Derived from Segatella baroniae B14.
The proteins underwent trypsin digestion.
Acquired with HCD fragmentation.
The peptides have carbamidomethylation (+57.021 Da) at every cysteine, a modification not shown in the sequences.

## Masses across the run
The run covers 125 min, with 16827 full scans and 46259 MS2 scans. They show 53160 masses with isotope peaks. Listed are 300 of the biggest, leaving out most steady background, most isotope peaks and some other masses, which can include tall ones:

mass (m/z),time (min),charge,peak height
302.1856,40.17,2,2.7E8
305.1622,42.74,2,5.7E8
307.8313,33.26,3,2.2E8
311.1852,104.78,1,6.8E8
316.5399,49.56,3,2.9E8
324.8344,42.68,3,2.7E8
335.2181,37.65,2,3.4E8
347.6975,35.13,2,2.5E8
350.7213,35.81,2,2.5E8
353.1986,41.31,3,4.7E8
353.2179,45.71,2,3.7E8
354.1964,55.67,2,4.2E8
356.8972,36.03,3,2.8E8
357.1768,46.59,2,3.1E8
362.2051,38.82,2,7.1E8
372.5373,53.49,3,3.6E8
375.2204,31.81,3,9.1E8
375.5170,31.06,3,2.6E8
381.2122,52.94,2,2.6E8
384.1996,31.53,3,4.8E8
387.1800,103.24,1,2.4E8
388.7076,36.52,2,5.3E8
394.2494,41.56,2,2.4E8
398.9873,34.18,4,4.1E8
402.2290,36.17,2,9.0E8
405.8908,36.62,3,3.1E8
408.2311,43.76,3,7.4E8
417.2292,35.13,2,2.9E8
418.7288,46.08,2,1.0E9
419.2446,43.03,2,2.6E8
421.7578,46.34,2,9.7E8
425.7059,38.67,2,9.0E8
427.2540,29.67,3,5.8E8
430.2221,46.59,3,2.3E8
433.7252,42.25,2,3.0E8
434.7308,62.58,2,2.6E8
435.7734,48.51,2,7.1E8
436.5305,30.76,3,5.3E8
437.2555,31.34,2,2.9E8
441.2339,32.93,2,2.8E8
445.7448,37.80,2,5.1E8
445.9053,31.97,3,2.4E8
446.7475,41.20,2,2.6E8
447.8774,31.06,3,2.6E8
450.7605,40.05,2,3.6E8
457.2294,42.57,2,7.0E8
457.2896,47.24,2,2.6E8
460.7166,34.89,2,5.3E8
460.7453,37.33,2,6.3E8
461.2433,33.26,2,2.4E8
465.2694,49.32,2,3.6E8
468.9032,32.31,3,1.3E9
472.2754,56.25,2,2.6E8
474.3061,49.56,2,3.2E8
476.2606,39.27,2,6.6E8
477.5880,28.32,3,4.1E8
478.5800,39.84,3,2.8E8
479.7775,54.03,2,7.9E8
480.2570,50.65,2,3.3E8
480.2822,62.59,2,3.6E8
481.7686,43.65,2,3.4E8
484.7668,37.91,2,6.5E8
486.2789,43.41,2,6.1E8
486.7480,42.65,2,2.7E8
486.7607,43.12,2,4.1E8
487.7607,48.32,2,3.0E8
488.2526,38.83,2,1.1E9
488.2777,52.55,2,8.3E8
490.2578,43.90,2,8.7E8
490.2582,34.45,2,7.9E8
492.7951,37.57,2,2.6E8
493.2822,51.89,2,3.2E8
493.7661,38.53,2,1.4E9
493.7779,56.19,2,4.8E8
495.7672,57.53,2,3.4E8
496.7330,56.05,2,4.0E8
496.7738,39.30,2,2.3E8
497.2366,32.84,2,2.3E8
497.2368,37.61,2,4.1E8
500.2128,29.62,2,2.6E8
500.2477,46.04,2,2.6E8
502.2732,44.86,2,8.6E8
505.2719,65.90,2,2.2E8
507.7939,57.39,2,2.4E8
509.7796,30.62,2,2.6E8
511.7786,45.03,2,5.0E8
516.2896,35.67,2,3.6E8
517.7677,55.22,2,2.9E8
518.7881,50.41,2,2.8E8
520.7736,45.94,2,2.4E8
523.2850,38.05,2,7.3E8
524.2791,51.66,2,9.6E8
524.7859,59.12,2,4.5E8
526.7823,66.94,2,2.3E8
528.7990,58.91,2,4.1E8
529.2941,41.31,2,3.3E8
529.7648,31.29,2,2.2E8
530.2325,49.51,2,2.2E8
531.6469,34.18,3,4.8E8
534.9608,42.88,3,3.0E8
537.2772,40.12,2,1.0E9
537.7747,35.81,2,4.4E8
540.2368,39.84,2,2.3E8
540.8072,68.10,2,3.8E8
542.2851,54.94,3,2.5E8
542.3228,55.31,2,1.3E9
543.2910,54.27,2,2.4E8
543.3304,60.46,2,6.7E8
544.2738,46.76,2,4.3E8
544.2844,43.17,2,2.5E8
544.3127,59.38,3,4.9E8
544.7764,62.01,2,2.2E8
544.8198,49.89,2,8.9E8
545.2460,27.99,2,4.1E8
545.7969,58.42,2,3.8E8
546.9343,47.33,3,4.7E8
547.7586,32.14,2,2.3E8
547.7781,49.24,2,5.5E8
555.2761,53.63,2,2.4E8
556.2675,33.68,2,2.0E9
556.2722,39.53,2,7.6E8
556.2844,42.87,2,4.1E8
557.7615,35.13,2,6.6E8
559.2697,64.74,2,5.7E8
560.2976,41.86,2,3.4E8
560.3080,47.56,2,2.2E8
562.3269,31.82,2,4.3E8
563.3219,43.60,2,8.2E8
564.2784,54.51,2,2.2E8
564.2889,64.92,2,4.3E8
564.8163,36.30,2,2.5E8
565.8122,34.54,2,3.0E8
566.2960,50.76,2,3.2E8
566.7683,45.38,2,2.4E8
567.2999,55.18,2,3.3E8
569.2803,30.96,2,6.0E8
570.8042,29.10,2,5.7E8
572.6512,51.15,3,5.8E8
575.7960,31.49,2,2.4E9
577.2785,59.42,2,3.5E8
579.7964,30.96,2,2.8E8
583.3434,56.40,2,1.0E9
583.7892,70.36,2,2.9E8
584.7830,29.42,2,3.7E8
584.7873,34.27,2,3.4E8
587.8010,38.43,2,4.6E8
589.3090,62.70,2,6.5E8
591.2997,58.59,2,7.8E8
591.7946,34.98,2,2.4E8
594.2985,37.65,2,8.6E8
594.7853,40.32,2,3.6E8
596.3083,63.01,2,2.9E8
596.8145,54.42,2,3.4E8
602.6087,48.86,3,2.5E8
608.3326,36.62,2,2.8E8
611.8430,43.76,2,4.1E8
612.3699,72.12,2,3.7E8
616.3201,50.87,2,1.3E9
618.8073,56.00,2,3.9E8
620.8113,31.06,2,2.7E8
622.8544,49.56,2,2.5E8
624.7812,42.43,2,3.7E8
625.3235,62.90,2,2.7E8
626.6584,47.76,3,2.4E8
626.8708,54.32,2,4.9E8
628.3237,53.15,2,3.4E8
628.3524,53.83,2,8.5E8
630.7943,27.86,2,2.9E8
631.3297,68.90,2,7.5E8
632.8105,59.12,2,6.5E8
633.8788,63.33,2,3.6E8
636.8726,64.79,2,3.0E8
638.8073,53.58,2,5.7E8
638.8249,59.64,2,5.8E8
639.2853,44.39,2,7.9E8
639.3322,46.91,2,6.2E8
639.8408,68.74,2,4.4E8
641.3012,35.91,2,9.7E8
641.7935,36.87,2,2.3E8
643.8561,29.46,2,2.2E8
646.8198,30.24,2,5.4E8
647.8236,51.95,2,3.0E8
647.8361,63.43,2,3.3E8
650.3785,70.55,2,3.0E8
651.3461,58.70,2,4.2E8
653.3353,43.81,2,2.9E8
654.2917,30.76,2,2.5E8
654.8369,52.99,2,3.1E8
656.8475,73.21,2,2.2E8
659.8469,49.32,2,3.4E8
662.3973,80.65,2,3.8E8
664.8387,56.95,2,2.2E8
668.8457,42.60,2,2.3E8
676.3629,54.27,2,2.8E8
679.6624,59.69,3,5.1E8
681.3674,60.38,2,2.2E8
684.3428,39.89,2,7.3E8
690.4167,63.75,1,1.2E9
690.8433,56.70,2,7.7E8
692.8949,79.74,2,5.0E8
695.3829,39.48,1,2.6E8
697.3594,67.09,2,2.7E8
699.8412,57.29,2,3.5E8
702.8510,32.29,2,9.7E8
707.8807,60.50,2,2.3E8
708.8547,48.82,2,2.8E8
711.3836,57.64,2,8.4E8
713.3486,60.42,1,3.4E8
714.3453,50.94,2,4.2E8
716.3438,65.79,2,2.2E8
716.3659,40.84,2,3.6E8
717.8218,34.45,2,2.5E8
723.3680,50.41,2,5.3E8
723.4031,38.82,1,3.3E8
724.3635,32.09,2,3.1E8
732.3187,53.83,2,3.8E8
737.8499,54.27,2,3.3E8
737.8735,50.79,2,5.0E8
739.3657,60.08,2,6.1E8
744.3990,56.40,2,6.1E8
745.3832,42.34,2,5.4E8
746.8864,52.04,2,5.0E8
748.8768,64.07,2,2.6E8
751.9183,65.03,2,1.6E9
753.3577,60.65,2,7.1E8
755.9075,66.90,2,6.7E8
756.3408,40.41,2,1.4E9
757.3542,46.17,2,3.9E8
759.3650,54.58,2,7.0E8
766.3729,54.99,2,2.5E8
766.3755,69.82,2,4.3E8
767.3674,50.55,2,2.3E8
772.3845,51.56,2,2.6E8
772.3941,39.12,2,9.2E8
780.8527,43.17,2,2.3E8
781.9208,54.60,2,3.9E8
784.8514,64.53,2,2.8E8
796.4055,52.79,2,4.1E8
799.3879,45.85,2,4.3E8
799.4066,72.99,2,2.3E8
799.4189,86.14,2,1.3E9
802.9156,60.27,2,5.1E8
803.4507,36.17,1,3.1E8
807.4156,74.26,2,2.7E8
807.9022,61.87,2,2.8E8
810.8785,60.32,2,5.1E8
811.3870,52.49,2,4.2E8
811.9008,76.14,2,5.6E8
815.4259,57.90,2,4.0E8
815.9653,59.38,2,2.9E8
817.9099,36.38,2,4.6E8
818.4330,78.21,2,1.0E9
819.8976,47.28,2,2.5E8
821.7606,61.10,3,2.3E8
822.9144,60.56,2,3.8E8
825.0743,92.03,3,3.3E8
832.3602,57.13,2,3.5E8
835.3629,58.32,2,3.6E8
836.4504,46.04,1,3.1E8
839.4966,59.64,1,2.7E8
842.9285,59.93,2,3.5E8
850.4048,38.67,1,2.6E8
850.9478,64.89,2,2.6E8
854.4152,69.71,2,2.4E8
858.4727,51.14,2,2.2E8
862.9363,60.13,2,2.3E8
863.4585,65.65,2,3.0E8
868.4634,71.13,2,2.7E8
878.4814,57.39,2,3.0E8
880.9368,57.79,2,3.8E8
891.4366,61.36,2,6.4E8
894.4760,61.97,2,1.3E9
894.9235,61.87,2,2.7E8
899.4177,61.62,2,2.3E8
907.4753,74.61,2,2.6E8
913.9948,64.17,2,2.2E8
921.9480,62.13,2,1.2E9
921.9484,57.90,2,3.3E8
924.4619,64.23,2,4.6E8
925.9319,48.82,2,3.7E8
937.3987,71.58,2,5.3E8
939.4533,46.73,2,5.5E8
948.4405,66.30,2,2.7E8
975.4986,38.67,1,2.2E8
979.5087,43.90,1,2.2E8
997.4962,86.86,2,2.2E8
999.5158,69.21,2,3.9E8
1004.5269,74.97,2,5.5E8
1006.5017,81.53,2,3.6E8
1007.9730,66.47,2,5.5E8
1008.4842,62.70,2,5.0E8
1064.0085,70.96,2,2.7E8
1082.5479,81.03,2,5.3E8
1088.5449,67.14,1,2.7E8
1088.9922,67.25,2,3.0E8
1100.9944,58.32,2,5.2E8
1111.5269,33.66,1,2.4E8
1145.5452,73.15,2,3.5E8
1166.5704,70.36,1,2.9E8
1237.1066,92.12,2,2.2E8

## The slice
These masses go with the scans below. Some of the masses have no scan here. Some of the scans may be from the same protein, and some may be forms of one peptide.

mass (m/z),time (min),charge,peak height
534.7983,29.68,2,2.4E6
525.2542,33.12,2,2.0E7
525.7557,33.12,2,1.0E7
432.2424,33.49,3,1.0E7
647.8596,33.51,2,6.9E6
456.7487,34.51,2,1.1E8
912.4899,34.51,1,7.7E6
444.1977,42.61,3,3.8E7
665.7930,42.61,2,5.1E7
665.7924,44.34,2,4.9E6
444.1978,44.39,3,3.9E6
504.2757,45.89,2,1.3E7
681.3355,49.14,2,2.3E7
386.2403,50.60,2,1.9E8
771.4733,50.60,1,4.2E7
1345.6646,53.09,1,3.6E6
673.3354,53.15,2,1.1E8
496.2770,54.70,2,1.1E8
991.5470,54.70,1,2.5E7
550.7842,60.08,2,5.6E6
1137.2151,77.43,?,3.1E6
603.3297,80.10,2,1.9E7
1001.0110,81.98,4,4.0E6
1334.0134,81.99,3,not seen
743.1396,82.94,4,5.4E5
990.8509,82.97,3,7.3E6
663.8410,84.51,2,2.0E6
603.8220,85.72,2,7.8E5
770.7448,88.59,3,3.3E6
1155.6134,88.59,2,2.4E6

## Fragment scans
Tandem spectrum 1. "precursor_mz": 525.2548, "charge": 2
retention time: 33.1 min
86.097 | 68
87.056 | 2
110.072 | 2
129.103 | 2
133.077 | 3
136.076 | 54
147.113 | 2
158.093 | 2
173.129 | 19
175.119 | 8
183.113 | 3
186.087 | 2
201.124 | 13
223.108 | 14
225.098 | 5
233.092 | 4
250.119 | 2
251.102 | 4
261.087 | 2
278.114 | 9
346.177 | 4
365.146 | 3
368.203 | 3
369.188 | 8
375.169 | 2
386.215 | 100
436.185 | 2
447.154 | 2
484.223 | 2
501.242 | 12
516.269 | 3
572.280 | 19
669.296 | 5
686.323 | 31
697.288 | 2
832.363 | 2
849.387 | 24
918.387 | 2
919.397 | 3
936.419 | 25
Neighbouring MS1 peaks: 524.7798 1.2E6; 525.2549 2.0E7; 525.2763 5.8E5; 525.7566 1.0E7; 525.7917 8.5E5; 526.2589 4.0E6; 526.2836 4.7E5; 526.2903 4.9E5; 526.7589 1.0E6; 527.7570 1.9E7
First choice: ISYNADPNR (99%)
Peak assignments:
y3	386.215
immonium L/I	86.097
immonium Y	136.076
y6	686.323
y8	936.419
y7	849.387
a2	173.129
y5	572.280
int. SY-28	223.108
b2	201.124
y4	501.242
int. YN	278.114
y1	175.119
y3-17	369.188
y6-17	669.296
int. SY	251.102
b3-18	346.177
int. SY-18	233.092
y3-18	368.203
y8-17	919.397
b2-18	183.113
int. SYN	365.146
immonium N	87.056
y7-17	832.363
int. YN-28	250.119
int. NA	186.087
int. SYNA	436.185
y1-17	158.093

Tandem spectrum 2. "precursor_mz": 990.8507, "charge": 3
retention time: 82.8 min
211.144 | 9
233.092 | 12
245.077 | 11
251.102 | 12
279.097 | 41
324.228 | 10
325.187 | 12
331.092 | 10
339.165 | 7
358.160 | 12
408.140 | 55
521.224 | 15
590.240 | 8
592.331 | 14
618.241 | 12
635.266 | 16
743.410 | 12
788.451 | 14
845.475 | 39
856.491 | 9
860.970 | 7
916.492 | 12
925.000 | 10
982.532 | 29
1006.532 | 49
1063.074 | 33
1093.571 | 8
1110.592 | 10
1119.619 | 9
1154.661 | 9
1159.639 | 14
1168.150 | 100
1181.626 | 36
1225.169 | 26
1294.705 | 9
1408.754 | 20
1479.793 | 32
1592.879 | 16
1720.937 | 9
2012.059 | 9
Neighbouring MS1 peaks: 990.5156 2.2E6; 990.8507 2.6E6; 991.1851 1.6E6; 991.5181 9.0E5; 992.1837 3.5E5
First choice: YDELNPIIYQQIANIAQHGPVSSSLAK selected as M+1 (99%)
Peak assignments:
y22^2	1168.150
b3	408.140
y19^2	1006.532
b2	279.097
y9	845.475
y12	1181.626
y20^2	1063.074
y15	1479.793
y10	982.532
y23^2	1225.169
y14	1408.754
b5	635.266
y16	1592.879
b4	521.224
y8	788.451
y22-17^2	1159.639
y6	592.331
a2	251.102
int. PIIYQQ	743.410
b5-17	618.241
int. LNP	325.187
int. DEL	358.160
y18-17^2	916.492
int. DE	245.077
y11	1110.592
int. PII	324.228
y18^2	925.000
y21^2	1119.619
int. PI	211.144
y19	2012.059
y13	1294.705
y17	1720.937
y11-17	1093.571
y17^2	860.970

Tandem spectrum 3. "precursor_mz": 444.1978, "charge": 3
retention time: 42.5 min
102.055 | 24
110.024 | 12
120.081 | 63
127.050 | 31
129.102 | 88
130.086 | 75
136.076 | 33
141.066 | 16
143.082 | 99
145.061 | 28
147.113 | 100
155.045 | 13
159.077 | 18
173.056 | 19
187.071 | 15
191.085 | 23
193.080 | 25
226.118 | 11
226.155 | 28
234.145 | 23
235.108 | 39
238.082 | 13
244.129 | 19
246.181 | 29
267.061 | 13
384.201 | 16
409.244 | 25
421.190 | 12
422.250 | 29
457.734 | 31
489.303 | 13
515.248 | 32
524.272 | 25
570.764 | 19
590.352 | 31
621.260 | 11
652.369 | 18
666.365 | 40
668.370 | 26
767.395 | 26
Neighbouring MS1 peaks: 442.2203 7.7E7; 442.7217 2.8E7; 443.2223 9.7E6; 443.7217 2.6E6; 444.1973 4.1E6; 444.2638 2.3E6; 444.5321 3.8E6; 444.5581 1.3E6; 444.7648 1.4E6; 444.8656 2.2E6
First choice: DGEDFDKDYVK (99%)
Peak assignments:
y1	147.113
y1-18	129.102
y1-17	130.086
immonium F	120.081
immonium Y	136.076
y8^2	515.248
y7^2	457.734
y2	246.181
a2	145.061
y6	767.395
y3	409.244
y4	524.272
immonium E	102.055
y9-18^2	570.764
b2	173.056
int. DK	244.129
int. GE-28	159.077
y5	652.369
y6^2	384.201
int. GE	187.071
b2-18	155.045

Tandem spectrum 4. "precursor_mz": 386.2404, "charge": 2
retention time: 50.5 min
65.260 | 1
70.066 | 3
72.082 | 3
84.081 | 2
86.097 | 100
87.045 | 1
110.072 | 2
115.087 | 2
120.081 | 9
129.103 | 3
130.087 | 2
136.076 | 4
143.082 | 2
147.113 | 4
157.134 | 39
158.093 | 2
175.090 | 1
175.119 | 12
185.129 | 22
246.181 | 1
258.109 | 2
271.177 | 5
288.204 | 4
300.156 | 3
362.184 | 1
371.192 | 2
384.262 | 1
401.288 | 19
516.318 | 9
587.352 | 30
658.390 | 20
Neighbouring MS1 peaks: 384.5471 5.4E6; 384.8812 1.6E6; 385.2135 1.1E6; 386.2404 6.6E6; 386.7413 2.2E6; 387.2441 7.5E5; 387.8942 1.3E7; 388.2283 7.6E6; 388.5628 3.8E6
First choice: LAADILR (99%)
Peak assignments:
immonium L/I	86.097
a2	157.134
y5	587.352
b2	185.129
y6	658.390
y3	401.288
y1	175.119
y4	516.318
y2-17	271.177
y2	288.204
int. ADI	300.156
int. AA-28	115.087
int. AAD	258.109
b4	371.192
y1-17	158.093
int. AA	143.082
y3-17	384.262

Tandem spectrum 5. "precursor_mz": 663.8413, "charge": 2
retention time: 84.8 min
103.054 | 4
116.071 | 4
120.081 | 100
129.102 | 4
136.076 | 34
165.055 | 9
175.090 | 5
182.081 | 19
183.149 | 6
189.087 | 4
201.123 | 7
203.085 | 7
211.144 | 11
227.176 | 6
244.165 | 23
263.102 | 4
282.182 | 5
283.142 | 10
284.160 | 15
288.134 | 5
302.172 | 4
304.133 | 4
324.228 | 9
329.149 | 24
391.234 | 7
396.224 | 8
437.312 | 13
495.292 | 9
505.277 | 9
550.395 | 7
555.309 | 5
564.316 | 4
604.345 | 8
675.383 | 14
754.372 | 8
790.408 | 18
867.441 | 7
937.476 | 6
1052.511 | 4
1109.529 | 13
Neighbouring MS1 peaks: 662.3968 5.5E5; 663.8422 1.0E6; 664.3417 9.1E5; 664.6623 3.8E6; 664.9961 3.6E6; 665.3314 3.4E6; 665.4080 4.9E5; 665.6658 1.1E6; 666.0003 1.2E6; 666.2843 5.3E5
First choice: MATPLANVSIFY (75%)
Peak assignments:
immonium F	120.081
immonium Y	136.076
y2	329.149
y1	182.081
int. PL	211.144
int. PLANV	495.292
int. PLAN	396.224
int. SI	201.123
b9-18	867.441
b2	203.085
int. PL-28	183.149
int. PLA	282.182
a2	175.090
b3	304.133

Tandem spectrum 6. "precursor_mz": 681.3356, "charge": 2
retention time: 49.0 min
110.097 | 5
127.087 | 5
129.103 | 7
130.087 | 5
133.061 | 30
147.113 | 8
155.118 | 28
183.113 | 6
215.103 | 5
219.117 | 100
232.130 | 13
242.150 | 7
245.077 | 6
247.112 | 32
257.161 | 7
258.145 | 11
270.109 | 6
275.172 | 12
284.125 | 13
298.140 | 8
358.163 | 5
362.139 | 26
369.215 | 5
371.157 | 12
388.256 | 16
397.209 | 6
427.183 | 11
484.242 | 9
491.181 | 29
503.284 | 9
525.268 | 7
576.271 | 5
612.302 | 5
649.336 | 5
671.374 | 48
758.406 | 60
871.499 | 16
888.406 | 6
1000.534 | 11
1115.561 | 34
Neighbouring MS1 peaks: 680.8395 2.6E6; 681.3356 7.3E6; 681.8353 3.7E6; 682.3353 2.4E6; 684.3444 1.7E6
First choice: M[Oxidation]VDEISPADIQK (99%)
Peak assignments:
a2	219.117
y7	758.406
y6	671.374
y10	1115.561
b2	247.112
b4	491.181
b3	362.139
y3	388.256
int. PAD	284.125
y2	275.172
int. SPAD	371.157
b4-64	427.183
y2-17	258.145
y9	1000.534
y4	503.284
b3-64	298.140
y1	147.113
y1-18	129.103
int. IQ	242.150
y2-18	257.161
int. PADIQ	525.268
int. PADI	397.209
int. DE	245.077
b2-64	183.113
int. ISPA	369.215
int. DEI	358.163
p-64^2	649.336
int. VD	215.103
y1-17	130.087

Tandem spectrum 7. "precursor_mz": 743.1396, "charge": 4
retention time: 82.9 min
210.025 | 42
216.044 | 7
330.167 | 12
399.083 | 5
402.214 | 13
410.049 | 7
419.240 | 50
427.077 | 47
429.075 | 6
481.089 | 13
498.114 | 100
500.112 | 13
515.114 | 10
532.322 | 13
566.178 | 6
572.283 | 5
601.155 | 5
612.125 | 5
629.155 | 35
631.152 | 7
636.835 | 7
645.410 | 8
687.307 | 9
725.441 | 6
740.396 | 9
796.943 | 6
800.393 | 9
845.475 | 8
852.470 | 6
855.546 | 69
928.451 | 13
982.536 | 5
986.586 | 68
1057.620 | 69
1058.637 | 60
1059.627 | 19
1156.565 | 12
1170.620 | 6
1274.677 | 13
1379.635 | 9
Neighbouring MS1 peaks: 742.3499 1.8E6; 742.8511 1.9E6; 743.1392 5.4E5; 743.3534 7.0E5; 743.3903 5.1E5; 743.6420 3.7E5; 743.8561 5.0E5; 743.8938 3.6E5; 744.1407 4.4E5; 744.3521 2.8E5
First choice: YDELNPIIYQQIANIAQHGPVSSSLAK (60%)
Peak assignments:
y15^2	740.396
y9	845.475
y16^2	796.943
y17-17^2	852.470
y10	982.536

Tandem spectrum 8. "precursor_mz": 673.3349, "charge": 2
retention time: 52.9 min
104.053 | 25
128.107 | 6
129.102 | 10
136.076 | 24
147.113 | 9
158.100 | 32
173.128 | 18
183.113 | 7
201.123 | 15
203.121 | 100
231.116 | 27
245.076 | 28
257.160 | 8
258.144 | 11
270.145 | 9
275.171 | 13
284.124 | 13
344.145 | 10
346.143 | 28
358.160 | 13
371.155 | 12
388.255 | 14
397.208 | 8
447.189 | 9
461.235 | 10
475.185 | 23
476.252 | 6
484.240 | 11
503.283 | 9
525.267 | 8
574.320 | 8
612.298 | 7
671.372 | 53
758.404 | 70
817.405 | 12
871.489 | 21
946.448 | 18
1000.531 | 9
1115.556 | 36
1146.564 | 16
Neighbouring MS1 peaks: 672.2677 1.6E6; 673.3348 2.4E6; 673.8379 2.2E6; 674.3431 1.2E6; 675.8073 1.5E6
Against scan 6, this peptide measures about 16.00 Da lighter. Recurring here: scan 6's y1, y2, y3, y4, y6, y7, y9 and y10. Moved by the same mass: that scan's b2 to 231.116, b3 to 346.143, b4 to 475.185.
First choice: MVDEISPADIQK (99%)
Peak assignments:
a2	203.121
y7	758.404
y6	671.372
y10	1115.556
b3	346.143
int. DE	245.076
b2	231.116
immonium M	104.053
b4	475.185
y8	871.489
int. IS-28	173.128
int. IS	201.123
y3	388.255
y2	275.171
int. DEI	358.160
int. PAD	284.124
int. SPAD	371.155
y2-17	258.144
y1-18	129.102
int. VDE	344.145
y9	1000.531
y4	503.283
y1	147.113
a4	447.189
y5	574.320
int. PADIQ	525.267
int. PADI	397.208
y2-18	257.160
int. IS-18	183.113

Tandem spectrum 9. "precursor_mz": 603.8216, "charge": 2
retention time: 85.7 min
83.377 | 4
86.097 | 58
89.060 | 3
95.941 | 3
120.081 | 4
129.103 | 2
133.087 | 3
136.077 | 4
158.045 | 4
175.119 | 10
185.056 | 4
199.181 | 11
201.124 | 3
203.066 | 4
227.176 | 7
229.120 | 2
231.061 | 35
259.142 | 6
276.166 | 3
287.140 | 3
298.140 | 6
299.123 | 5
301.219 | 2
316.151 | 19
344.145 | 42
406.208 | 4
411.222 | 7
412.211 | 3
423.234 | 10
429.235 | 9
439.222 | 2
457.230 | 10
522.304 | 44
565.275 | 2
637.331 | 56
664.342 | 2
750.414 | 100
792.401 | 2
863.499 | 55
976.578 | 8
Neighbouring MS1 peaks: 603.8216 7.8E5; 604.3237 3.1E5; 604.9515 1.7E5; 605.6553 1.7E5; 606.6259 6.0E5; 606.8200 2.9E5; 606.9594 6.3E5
First choice: N[Deamidated]DLLLDVFTR (98%)
Peak assignments:
y6	750.414
immonium L/I	86.097
y5	637.331
y7	863.499
y4	522.304
b3	344.145
b2	231.061
a3	316.151
int. LL-28	199.181
y3	423.234
b4	457.230
y1	175.119
a4	429.235
y8	976.578
int. LL	227.176
y2-17	259.142
a2	203.066
y3-17	406.208
immonium F	120.081
y2	276.166
int. DL-28	201.124
b4-18	439.222
int. DL	229.120

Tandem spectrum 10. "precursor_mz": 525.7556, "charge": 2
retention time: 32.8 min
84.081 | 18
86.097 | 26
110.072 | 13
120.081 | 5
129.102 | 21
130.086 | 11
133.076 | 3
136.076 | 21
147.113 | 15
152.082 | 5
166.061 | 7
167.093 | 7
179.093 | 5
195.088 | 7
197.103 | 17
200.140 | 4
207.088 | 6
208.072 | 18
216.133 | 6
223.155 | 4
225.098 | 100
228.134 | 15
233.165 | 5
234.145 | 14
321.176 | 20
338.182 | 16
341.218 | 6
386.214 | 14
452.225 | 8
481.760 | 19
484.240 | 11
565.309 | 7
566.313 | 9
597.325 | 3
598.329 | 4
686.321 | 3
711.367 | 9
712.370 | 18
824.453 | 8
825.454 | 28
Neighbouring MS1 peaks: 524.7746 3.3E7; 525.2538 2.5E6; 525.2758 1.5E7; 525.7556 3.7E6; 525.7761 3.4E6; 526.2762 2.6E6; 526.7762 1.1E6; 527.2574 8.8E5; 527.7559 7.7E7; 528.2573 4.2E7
First choice: ISYNADPNR selected as M+1 (40%)
Peak assignments:
immonium L/I	86.097
immonium Y	136.076
y3	386.214
y6	686.321

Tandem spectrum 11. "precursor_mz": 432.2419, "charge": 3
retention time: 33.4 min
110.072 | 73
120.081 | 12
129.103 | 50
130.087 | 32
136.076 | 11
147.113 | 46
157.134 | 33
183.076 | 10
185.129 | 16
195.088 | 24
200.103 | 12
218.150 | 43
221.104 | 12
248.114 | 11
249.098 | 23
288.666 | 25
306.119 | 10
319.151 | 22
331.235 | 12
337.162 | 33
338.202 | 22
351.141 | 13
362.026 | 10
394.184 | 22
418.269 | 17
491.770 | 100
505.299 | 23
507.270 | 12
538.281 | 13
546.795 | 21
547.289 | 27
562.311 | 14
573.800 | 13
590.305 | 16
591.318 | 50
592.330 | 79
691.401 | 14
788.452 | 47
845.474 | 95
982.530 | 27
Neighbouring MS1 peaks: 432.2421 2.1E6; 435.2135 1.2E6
First choice: IAQHGPVSSSLAK (99%)
Peak assignments:
y10^2	491.770
y9	845.474
y6	592.330
immonium H	110.072
y1-18	129.103
y12^2	591.318
y8	788.452
y1	147.113
y2	218.150
a2	157.134
int. AQH	337.162
y1-17	130.087
y10	982.530
y11-17^2	547.289
int. HG	195.088
y5	505.299
int. AQHG	394.184
y11-18^2	546.795
y4	418.269
b2	185.129
y7	691.401
b5	507.270
y3	331.235
int. AQ	200.103

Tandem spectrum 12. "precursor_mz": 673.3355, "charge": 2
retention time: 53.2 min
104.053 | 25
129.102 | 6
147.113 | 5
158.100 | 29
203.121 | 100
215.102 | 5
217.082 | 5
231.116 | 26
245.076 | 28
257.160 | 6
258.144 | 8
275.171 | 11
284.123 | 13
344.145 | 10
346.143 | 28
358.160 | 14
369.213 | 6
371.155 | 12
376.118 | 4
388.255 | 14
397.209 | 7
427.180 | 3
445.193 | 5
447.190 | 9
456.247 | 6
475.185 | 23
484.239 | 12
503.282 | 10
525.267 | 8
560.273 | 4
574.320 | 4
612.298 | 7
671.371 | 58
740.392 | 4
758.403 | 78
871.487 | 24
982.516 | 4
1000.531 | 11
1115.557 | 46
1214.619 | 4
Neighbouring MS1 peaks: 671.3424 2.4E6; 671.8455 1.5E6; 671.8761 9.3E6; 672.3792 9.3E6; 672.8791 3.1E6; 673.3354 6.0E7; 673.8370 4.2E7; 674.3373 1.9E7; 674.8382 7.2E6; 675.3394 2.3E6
Same precursor as scan 8 and at about the same time. Shared peaks include scan 8's y3, y4, y5, y6, y7, y8, y9 and y10.
First choice: MVDEISPADIQK (99%)
Peak assignments:
a2	203.121
y7	758.403
y6	671.371
y10	1115.557
b3	346.143
int. DE	245.076
b2	231.116
immonium M	104.053
y8	871.487
b4	475.185
y3	388.255
int. DEI	358.160
int. PAD	284.123
int. SPAD	371.155
y2	275.171
y9	1000.531
int. VDE	344.145
y4	503.282
a4	447.190
y2-17	258.144
int. PADIQ	525.267
int. PADI	397.209
int. ISPA	369.213
y1-18	129.102
y2-18	257.160
y1	147.113
int. DEIS	445.193
int. VD	215.102
int. DE-28	217.082
y11	1214.619
y7-18	740.392
y5	574.320
y9-18	982.516

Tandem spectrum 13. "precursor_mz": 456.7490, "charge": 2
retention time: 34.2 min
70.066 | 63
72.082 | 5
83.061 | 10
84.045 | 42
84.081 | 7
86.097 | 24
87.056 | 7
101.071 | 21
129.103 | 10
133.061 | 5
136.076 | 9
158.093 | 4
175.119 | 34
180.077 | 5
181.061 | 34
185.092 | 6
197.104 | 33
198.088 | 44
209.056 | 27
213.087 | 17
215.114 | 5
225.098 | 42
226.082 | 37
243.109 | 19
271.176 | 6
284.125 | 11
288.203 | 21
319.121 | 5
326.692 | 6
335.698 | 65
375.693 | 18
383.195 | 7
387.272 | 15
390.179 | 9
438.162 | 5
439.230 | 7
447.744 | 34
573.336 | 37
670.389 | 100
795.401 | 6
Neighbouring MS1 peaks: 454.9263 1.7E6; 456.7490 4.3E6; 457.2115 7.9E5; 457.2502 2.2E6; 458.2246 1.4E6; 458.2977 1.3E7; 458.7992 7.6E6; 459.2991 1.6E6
First choice: QNPDAVIR (99%)
Peak assignments:
y6	670.389
y6^2	335.698
immonium P	70.066
b2-18	225.098
immonium Q-17	84.045
b2-17	226.082
y5	573.336
y1	175.119
p-18^2	447.744
immonium L/I	86.097
y2	288.203
a1	101.071
b2	243.109
int. PD	213.087
y3	387.272
int. PDA	284.125
int. PDAV	383.195
immonium N	87.056
y2-17	271.176
int. PD-28	185.092
y6-18^2	326.692
b4-17	438.162
immonium V	72.082
a2	215.114
y1-17	158.093

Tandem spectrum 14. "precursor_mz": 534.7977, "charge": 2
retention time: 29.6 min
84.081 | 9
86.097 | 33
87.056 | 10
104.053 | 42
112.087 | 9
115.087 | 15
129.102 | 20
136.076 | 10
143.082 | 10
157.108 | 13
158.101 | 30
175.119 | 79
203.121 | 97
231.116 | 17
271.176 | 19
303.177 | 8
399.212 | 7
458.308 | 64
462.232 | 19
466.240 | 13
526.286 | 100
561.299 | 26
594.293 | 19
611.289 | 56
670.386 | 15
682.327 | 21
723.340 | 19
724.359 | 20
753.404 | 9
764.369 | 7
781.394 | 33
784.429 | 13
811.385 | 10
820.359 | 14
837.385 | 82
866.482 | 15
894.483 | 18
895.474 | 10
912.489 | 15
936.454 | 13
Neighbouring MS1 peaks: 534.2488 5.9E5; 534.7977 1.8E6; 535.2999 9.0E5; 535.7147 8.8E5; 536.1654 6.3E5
Relative to scan 13, the neutral mass is about 156.10 Da heavier. The peaks in common include that scan's y1 and y6. Shifted by that mass: scan 13's b2 to 399.212 (b3 here).
First choice: RQNPDAVIR (99%)
Peak assignments:
p-17^2	526.286
y1	175.119
y4	458.308
b5	611.289
b7	781.394
immonium L/I	86.097
b6	682.327
y2-17	271.176
b8	894.483
a8	866.482
y8	912.489
y6	670.386
y1-18	157.108
y7	784.429
immonium N	87.056
immonium R-17	112.087
a7	753.404
b3	399.212
b7-17	764.369
Probable second peptide in the scan: MVNEQYQR, 2+, precursor 534.25. Ions: b2 231.116, y2 303.177, y3 466.240, y5 723.340, y6 837.385, y7 936.454

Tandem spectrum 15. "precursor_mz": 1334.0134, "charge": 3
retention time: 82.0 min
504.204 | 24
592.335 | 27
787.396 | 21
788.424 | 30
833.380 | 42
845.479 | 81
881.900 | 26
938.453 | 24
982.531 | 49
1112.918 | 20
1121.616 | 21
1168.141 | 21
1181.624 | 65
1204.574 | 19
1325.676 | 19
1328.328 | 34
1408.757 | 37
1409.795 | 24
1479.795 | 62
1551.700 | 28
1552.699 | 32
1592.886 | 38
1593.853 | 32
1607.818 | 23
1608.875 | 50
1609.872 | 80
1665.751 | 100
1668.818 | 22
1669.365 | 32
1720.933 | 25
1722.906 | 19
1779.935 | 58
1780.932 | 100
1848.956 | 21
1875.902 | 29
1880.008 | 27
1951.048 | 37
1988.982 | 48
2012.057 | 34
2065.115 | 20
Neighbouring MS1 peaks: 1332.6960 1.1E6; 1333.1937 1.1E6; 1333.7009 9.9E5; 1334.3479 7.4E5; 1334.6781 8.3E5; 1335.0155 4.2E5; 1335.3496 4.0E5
Relative to scan 11, this peptide measures about 2705.31 Da heavier. Recurring here: scan 11's y6, y9 and y10.
First choice: ISYNADPNRYDELNPIIYQQIANIAQHGPVSSSLAK (90%)
Peak assignments:
b14	1665.751
y9	845.479
y12	1181.624
y15	1479.795
y10	982.531
b17	1988.982
b14^2	833.380
y16	1592.886
y14	1408.757
y19	2012.057
p-17^3	1328.328
b13+i	1552.699
y16-17^2	788.424
b16	1875.902
b13	1551.700
y6	592.335
b15^2	881.900
y17	1720.933
b16^2	938.453
y22^2	1168.141
y18	1848.956
b20^2	1204.574

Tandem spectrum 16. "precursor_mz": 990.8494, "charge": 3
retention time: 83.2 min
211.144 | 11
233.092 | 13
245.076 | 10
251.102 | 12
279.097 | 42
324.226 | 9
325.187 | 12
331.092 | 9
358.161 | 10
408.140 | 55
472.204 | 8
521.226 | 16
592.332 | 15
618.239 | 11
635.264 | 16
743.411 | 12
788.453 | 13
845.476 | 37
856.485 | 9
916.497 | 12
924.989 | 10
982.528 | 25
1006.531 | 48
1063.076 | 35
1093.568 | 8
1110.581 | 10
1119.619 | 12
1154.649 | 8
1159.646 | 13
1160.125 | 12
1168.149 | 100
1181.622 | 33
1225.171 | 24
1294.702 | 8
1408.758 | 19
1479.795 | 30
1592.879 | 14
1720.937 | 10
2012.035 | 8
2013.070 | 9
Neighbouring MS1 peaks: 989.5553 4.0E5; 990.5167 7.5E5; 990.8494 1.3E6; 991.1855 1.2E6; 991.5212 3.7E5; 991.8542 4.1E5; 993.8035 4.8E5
First choice: YDELNPIIYQQIANIAQHGPVSSSLAK selected as M+1 (99%)
Peak assignments:
y22^2	1168.149
b3	408.140
y19^2	1006.531
b2	279.097
y9	845.476
y20^2	1063.076
y12	1181.622
y15	1479.795
y10	982.528
y23^2	1225.171
y14	1408.758
b4	521.226
b5	635.264
y6	592.332
y16	1592.879
y22-17^2	1159.646
y8	788.453
y18-17^2	916.497
int. PIIYQQ	743.411
int. LNP	325.187
y21^2	1119.619
a2	251.102
int. PI	211.144
b5-17	618.239
y17	1720.937
int. DEL	358.161
int. DE	245.076
y18^2	924.989
y11	1110.581
int. PII	324.226
y19	2012.035
y13	1294.702
int. DELN	472.204
y11-17	1093.568

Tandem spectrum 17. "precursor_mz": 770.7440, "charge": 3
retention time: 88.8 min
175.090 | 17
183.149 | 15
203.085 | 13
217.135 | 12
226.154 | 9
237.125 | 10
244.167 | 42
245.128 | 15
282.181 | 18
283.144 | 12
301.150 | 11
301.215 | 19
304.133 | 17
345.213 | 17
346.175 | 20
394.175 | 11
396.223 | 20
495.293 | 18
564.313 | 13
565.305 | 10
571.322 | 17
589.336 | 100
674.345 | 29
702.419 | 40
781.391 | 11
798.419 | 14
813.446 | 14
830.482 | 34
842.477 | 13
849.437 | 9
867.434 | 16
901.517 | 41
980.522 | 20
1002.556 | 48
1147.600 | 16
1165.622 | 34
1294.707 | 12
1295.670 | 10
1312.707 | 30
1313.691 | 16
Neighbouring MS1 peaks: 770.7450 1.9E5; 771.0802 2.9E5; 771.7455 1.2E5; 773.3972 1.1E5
First choice: MATPLANVSIFYTAQLPFTPK (99%)
Peak assignments:
y5	589.336
y9	1002.556
y2	244.167
y8	901.517
y6	702.419
y10	1165.622
y7	830.482
y11	1312.707
b10-18	980.522
int. PLAN	396.223
int. PFT	346.175
int. PLANV	495.293
int. PLA	282.181
a2	175.090
b3	304.133
y5-18	571.322
y3	345.213
b9-18	867.434
int. PF	245.128
b8	798.419
y7-17	813.446
b2	203.085
int. PF-28	217.135
int. NVS	301.150
b8-17	781.391
y11-17	1295.670
y2-18	226.154

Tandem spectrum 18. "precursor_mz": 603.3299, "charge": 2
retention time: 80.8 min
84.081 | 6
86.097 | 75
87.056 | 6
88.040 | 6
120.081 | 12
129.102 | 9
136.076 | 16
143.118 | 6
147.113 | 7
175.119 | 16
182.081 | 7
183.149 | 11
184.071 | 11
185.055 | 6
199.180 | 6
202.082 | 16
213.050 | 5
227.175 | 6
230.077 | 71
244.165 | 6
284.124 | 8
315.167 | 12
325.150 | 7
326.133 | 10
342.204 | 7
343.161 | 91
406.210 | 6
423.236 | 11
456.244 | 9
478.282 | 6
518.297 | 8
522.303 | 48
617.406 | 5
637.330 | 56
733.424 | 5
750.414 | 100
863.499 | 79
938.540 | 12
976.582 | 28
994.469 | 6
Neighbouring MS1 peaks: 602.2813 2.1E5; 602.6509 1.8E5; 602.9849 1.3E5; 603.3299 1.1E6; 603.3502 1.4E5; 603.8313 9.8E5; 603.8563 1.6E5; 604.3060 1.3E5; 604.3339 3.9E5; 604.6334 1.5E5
Compared with scan 9, the neutral mass is about 0.98 Da lighter. The peaks in common include scan 9's y1, y3, y4, y5, y6, y7 and y8. Shifted by that mass: that scan's b2 to 230.077, b3 to 343.161, b4 to 456.244.
First choice: NDLLLDVFTR (99%)
Peak assignments:
y6	750.414
b3	343.161
y7	863.499
immonium L/I	86.097
b2	230.077
y5	637.330
y4	522.303
y8	976.582
a2	202.082
y1	175.119
a3	315.167
immonium F	120.081
y3	423.236
b3-17	326.133
b4	456.244
int. DLL	342.204
b3-18	325.150
int. LL-28	199.180
y3-17	406.210
a1	87.056
immonium D	88.040
int. LL	227.175
b2-17	213.050

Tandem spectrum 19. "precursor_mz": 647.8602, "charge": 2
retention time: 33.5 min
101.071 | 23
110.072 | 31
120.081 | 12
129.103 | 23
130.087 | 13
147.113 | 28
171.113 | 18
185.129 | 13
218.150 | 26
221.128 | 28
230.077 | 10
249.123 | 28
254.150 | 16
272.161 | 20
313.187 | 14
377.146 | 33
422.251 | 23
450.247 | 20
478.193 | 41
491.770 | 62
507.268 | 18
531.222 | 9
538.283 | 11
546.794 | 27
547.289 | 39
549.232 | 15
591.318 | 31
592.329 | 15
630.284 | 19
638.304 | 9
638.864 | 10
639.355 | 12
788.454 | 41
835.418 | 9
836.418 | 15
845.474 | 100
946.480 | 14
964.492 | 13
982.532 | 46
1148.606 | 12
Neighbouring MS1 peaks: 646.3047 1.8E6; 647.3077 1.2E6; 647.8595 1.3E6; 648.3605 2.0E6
The same neutral mass as scan 11, in a different charge state and at about the same time. Recurring here: scan 11's y1, y2, y6, y8, y9, y10, y10^2 and y12^2.
First choice: IAQHGPVSSSLAK (99%)
Peak assignments:
y9	845.474
y10^2	491.770
y10	982.532
y8	788.454
y11-17^2	547.289
immonium H	110.072
y12^2	591.318
y1	147.113
y11-18^2	546.794
y2	218.150
a4	422.251
immonium Q	101.071
y1-18	129.103
int. SLA	272.161
b4	450.247
b5	507.268
int. GPV	254.150
y6	592.329
b10-18	946.480
b3	313.187
y1-17	130.087
b10	964.492
b2	185.129
b12	1148.606

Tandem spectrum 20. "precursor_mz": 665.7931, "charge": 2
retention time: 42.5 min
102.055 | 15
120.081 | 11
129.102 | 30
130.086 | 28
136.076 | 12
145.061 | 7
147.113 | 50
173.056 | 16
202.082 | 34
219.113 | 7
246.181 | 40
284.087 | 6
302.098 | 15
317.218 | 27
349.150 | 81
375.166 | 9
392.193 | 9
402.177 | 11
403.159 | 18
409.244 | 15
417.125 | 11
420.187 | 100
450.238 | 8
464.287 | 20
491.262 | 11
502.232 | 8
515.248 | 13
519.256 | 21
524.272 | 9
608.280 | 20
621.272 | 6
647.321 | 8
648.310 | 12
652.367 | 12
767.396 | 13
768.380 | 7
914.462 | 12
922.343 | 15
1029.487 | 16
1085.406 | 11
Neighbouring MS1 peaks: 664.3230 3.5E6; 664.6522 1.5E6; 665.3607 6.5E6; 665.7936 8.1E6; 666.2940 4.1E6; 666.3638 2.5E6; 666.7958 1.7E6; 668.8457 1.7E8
The same neutral mass as scan 3, at another charge and at about the same time. Recurring here: that scan's b2, y1, y2, y3, y4, y5, y6 and y8^2.
First choice: DGEDFDKDYVK (99%)
Peak assignments:
y1	147.113
y2	246.181
y1-18	129.102
y1-17	130.086
y10^2	608.280
y8	1029.487
b2	173.056
immonium E	102.055
b3	302.098
y3	409.244
b8	922.343
y6	767.396
y8^2	515.248
y5	652.367
y7	914.462
immonium Y	136.076
b9	1085.406
immonium F	120.081
b4	417.125
y4	524.272
a2	145.061
b3-18	284.087

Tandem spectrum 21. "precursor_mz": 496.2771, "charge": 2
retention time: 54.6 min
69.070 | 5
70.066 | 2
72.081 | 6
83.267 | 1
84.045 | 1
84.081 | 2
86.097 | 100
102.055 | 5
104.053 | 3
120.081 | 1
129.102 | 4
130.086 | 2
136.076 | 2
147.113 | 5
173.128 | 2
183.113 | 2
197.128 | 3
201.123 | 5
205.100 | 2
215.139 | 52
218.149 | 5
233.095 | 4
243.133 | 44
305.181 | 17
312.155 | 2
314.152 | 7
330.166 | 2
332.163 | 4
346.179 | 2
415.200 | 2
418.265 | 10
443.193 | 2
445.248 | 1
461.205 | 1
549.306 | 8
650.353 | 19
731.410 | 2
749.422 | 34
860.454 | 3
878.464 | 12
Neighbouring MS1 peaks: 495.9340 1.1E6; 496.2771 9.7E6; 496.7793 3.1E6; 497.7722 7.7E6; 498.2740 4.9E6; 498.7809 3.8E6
First choice: IEVTMLSAK (99%)
Peak assignments:
immonium L/I	86.097
a2	215.139
b2	243.133
y7	749.422
y6	650.353
y3	305.181
y8	878.464
y4	418.265
y5	549.306
int. VTM-18	314.152
immonium V	72.081
y2-17	201.123
immonium E	102.055
y1	147.113
y2	218.149
y1-18	129.102
int. TM	233.095
int. VTM	332.163
y8-18	860.454
immonium M	104.053
int. EVT-18	312.155
y7-18	731.410
immonium K-17	84.081
int. TML	346.179
int. EVT	330.166
y1-17	130.086
int. TM-28	205.100
int. EVTM	461.205
immonium E-18	84.045
int. VTML	445.248

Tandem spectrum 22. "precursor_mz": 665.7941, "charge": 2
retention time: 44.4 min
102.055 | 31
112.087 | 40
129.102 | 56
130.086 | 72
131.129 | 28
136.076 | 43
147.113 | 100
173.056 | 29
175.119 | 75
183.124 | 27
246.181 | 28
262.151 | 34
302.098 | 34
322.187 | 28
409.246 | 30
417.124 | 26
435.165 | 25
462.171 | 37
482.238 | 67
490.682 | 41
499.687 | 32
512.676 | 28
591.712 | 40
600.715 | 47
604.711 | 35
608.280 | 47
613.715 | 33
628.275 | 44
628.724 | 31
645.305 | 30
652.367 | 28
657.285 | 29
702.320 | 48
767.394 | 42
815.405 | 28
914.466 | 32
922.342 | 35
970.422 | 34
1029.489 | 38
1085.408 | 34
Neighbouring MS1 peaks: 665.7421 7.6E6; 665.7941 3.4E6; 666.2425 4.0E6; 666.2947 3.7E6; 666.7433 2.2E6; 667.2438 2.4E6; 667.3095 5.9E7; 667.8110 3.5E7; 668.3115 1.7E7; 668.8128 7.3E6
The same precursor as scan 20, but 2 min later. The peaks in common include that scan's y1, y2, y3, y5, y6, y7, y8 and y10^2.
First choice: DGEDFDKDYVK (99%)
Peak assignments:
y1	147.113
y1-17	130.086
y1-18	129.102
y10^2	608.280
immonium Y	136.076
y6	767.394
y8	1029.489
b8	922.342
b3	302.098
b9	1085.408
y7	914.466
immonium E	102.055
y3	409.246
b2	173.056
p-17^2	657.285
y5	652.367
y2	246.181
b4	417.124

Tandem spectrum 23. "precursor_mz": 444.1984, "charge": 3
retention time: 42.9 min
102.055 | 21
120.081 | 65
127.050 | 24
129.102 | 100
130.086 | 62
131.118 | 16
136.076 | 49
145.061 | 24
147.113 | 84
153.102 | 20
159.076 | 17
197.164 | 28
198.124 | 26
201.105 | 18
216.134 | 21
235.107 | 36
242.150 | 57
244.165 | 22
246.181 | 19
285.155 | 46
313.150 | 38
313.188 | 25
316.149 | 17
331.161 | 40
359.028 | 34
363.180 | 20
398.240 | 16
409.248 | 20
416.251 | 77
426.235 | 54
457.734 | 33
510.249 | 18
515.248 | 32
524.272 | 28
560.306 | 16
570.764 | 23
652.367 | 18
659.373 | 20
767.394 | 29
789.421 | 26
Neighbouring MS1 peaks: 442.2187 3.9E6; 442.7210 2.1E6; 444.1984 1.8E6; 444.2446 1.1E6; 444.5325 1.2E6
The same neutral mass as scan 22, at another charge. The peaks in common include that scan's y1, y2, y3, y5 and y6.
First choice: DGEDFDKDYVK (99%)
Peak assignments:
y1-18	129.102
y1	147.113
immonium F	120.081
y1-17	130.086
immonium Y	136.076
y7^2	457.734
y8^2	515.248
y6	767.394
y4	524.272
a2	145.061
y9-18^2	570.764
immonium E	102.055
y3	409.248
y2	246.181
y5	652.367

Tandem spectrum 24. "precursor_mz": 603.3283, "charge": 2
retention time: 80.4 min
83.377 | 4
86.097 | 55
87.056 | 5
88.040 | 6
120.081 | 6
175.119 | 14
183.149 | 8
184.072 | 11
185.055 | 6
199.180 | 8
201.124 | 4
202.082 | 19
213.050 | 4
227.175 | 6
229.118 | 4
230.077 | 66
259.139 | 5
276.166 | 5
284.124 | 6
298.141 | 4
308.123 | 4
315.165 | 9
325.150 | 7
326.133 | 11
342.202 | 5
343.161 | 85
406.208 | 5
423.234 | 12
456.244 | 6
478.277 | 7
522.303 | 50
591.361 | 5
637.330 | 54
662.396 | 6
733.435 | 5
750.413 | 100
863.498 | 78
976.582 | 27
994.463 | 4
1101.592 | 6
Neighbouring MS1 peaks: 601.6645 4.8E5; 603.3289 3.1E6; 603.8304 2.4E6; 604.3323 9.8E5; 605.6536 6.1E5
The same precursor as scan 18 and at about the same time. Shared peaks include scan 18's b4, y1, y3, y4, y5, y6, y7 and y8.
First choice: NDLLLDVFTR (99%)
Peak assignments:
y6	750.413
b3	343.161
y7	863.498
b2	230.077
immonium L/I	86.097
y5	637.330
y4	522.303
y8	976.582
a2	202.082
y1	175.119
y3	423.234
b3-17	326.133
a3	315.165
int. LL-28	199.180
b3-18	325.150
immonium D	88.040
b4	456.244
int. LL	227.175
immonium F	120.081
y2-17	259.139
y3-17	406.208
y2	276.166
int. DLL	342.202
a1	87.056
int. DL-28	201.124
int. DL	229.118
b2-17	213.050

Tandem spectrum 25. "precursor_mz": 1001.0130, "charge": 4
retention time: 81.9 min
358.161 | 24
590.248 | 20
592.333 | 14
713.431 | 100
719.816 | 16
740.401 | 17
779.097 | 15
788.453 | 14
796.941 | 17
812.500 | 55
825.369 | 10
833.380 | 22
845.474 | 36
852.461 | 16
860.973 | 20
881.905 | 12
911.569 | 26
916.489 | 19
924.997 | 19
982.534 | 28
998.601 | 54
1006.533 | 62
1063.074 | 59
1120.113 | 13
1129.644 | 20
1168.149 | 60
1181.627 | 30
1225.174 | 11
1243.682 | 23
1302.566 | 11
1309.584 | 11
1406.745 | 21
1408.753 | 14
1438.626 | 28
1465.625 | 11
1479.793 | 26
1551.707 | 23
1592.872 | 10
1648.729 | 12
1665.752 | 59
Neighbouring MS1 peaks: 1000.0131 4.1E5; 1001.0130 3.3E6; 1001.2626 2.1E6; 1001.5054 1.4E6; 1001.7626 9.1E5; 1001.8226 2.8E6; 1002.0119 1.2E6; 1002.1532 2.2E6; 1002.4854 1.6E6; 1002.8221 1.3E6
First choice: ISYNADPNRYDELNPIIYQQIANIAQHGPVSSSLAK selected as M+1 (90%)
Peak assignments:
y19^2	1006.533
y22^2	1168.149
b14	1665.752
y20^2	1063.074
y9	845.474
y12	1181.627
y10	982.534
b12	1438.626
y15	1479.793
int. DEL	358.161
b13	1551.707
b14^2	833.380
y17^2	860.973
y18^2	924.997
y18-17^2	916.489
y16^2	796.941
y15^2	740.401
b12^2	719.816
y17-17^2	852.461
y22^3	779.097
y14	1408.753
y6	592.333
y8	788.453
b14-17	1648.729
b15^2	881.905
y23^2	1225.174
b11	1309.584
y16	1592.872

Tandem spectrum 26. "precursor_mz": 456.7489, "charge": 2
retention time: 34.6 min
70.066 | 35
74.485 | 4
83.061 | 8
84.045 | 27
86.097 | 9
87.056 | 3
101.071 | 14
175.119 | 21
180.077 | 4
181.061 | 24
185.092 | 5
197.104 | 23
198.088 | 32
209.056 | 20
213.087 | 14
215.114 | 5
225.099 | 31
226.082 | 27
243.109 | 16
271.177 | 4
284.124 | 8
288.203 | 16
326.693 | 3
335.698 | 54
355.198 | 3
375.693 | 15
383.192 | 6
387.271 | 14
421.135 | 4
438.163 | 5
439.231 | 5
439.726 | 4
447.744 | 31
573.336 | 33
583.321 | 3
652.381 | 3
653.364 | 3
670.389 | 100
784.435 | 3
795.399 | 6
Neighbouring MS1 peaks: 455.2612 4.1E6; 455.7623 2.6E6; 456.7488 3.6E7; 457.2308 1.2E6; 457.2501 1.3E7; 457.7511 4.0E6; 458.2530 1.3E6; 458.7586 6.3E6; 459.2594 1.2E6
The same precursor as scan 13 and at about the same time. Shared peaks include scan 13's b2, y1, y2, y3, y5, y6 and y6^2.
First choice: QNPDAVIR (99%)
Peak assignments:
y6	670.389
y6^2	335.698
immonium P	70.066
y5	573.336
b2-18	225.099
p-18^2	447.744
immonium Q-17	84.045
b2-17	226.082
y1	175.119
y2	288.203
b2	243.109
int. PD	213.087
y3	387.271
a1	101.071
immonium L/I	86.097
int. PDA	284.124
int. PDAV	383.192
b4-17	438.163
int. PD-28	185.092
a2	215.114
y2-17	271.177
y6-18^2	326.693
immonium N	87.056
y7	784.435
y6-17	653.364
y6-18	652.381

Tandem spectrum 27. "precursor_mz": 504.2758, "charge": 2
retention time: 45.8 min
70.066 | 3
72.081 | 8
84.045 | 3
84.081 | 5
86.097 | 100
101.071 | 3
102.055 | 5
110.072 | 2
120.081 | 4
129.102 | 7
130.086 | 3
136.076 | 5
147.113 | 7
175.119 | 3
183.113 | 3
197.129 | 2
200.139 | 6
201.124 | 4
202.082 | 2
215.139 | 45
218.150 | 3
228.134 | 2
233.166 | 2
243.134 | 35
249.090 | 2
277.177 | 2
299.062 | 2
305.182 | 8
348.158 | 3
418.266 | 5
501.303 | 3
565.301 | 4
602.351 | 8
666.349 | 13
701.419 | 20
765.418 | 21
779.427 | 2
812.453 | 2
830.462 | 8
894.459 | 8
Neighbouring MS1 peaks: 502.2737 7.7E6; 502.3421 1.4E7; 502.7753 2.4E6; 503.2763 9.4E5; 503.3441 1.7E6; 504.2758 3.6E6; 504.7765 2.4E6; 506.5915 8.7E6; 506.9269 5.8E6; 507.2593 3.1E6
Relative to scan 21, this peptide measures about 16.00 Da heavier. The peaks in common include that scan's b2, y1, y2, y3 and y4. Shifted by that mass: that scan's y5 to 565.301, y6 to 666.349, y7 to 765.418, y8 to 894.459.
First choice: IEVTM[Oxidation]LSAK (99%)
Peak assignments:
immonium L/I	86.097
a2	215.139
b2	243.134
y7	765.418
y7-64	701.419
y6	666.349
y3	305.182
y8	894.459
y6-64	602.351
immonium V	72.081
y8-64	830.462
y1-18	129.102
y1	147.113
y2-18	200.139
immonium K-17	84.081
y4	418.266
immonium E	102.055
y5	565.301
y2-17	201.124
y1-17	130.086
y2	218.150
immonium E-18	84.045
int. VTM[Oxidation]	348.158
y5-64	501.303
int. TM[Oxidation]	249.090

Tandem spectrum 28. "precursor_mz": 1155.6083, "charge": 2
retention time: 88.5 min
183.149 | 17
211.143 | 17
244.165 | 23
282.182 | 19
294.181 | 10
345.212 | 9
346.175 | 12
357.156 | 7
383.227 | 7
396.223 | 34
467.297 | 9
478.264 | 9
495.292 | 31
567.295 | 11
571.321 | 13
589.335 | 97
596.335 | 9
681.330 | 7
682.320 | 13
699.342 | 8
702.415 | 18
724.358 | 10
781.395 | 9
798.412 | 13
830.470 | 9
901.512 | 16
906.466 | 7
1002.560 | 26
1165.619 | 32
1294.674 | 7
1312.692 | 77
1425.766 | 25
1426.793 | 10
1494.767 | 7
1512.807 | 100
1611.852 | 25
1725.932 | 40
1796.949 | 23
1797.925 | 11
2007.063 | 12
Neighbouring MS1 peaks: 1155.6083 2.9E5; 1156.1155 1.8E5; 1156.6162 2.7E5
Same neutral mass as scan 17, in a different charge state and at about the same time. Recurring here: that scan's y3, y5, y6, y7, y8, y9, y10 and y11.
First choice: MATPLANVSIFYTAQLPFTPK (99%)
Peak assignments:
y13	1512.807
y5	589.335
y11	1312.692
y15	1725.932
int. PLAN	396.223
y10	1165.619
int. PLANV	495.292
y9	1002.560
y14	1611.852
y12	1425.766
y16	1796.949
y2	244.165
int. PLA	282.182
y6	702.415
int. PL-28	183.149
int. PL	211.143
y8	901.512
b8	798.412
b7-17	682.320
y5-18	571.321
y18	2007.063
int. PFT	346.175
b6-18	567.295
y7	830.470
y3	345.212
b8-17	781.395
b7	699.342
b7-18	681.330
int. ATPL	383.227
y11-18	1294.674

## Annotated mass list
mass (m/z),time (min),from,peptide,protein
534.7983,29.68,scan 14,RQNPDAVIR,"Peptidase, M16 family (D8DUF2)"
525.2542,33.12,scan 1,ISYNADPNR,"Peptidase, M16 family (D8DUF2)"
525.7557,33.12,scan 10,ISYNADPNR selected as M+1 (only a guess),"Peptidase, M16 family (D8DUF2), if the peptide is right"
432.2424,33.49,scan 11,IAQHGPVSSSLAK,"Peptidase, M16 family (D8DUF2)"
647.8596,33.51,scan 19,IAQHGPVSSSLAK,"Peptidase, M16 family (D8DUF2)"
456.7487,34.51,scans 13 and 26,QNPDAVIR,"Peptidase, M16 family (D8DUF2)"
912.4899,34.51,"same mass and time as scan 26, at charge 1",QNPDAVIR,"Peptidase, M16 family (D8DUF2)"
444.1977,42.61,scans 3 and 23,DGEDFDKDYVK,"Peptidase, M16 family (D8DUF2)"
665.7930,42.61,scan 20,DGEDFDKDYVK,"Peptidase, M16 family (D8DUF2)"
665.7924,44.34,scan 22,DGEDFDKDYVK,"Peptidase, M16 family (D8DUF2)"
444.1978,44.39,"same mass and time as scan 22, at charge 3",DGEDFDKDYVK,"Peptidase, M16 family (D8DUF2)"
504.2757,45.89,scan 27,IEVTM[Oxidation]LSAK,"Peptidase, M16 family (D8DUF2)"
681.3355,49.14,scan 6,M[Oxidation]VDEISPADIQK,"Peptidase, M16 family (D8DUF2)"
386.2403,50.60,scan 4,LAADILR,"Peptidase, M16 family (D8DUF2)"
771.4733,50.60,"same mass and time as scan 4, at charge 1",LAADILR,"Peptidase, M16 family (D8DUF2)"
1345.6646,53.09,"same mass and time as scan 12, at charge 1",MVDEISPADIQK,"Peptidase, M16 family (D8DUF2)"
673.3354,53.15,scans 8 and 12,MVDEISPADIQK,"Peptidase, M16 family (D8DUF2)"
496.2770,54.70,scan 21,IEVTMLSAK,"Peptidase, M16 family (D8DUF2)"
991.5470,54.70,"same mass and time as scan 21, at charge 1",IEVTMLSAK,"Peptidase, M16 family (D8DUF2)"
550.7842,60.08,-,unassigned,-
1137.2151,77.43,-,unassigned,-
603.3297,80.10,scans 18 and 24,NDLLLDVFTR,"Peptidase, M16 family (D8DUF2)"
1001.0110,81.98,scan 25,ISYNADPNRYDELNPIIYQQIANIAQHGPVSSSLAK selected as M+1,"Peptidase, M16 family (D8DUF2)"
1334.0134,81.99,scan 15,ISYNADPNRYDELNPIIYQQIANIAQHGPVSSSLAK,"Peptidase, M16 family (D8DUF2)"
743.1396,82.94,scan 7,YDELNPIIYQQIANIAQHGPVSSSLAK (uncertain),"Peptidase, M16 family (D8DUF2), if the peptide is right"
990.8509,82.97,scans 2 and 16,YDELNPIIYQQIANIAQHGPVSSSLAK selected as M+1,"Peptidase, M16 family (D8DUF2)"
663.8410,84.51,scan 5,MATPLANVSIFY (uncertain),"Peptidase, M16 family (D8DUF2), if the peptide is right"
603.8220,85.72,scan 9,N[Deamidated]DLLLDVFTR,"Peptidase, M16 family (D8DUF2)"
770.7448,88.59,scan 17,MATPLANVSIFYTAQLPFTPK,"Peptidase, M16 family (D8DUF2)"
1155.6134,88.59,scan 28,MATPLANVSIFYTAQLPFTPK,"Peptidase, M16 family (D8DUF2)"

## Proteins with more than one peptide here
- Scans 1, 2, 3, 4, 6, 8, 9, 11, 12, 13, 14, 15, 16, 17, 18, 19, 20, 21, 22, 23, 24, 25, 26, 27 and 28: 12 peptides of Peptidase, M16 family (PBR_0432, D8DUF2, Segatella baroniae). These scans cover residues 766-796, 825-869, 898-927 and 932-940 of its 940 residues. Scans 5, 7 and 10 may belong here too.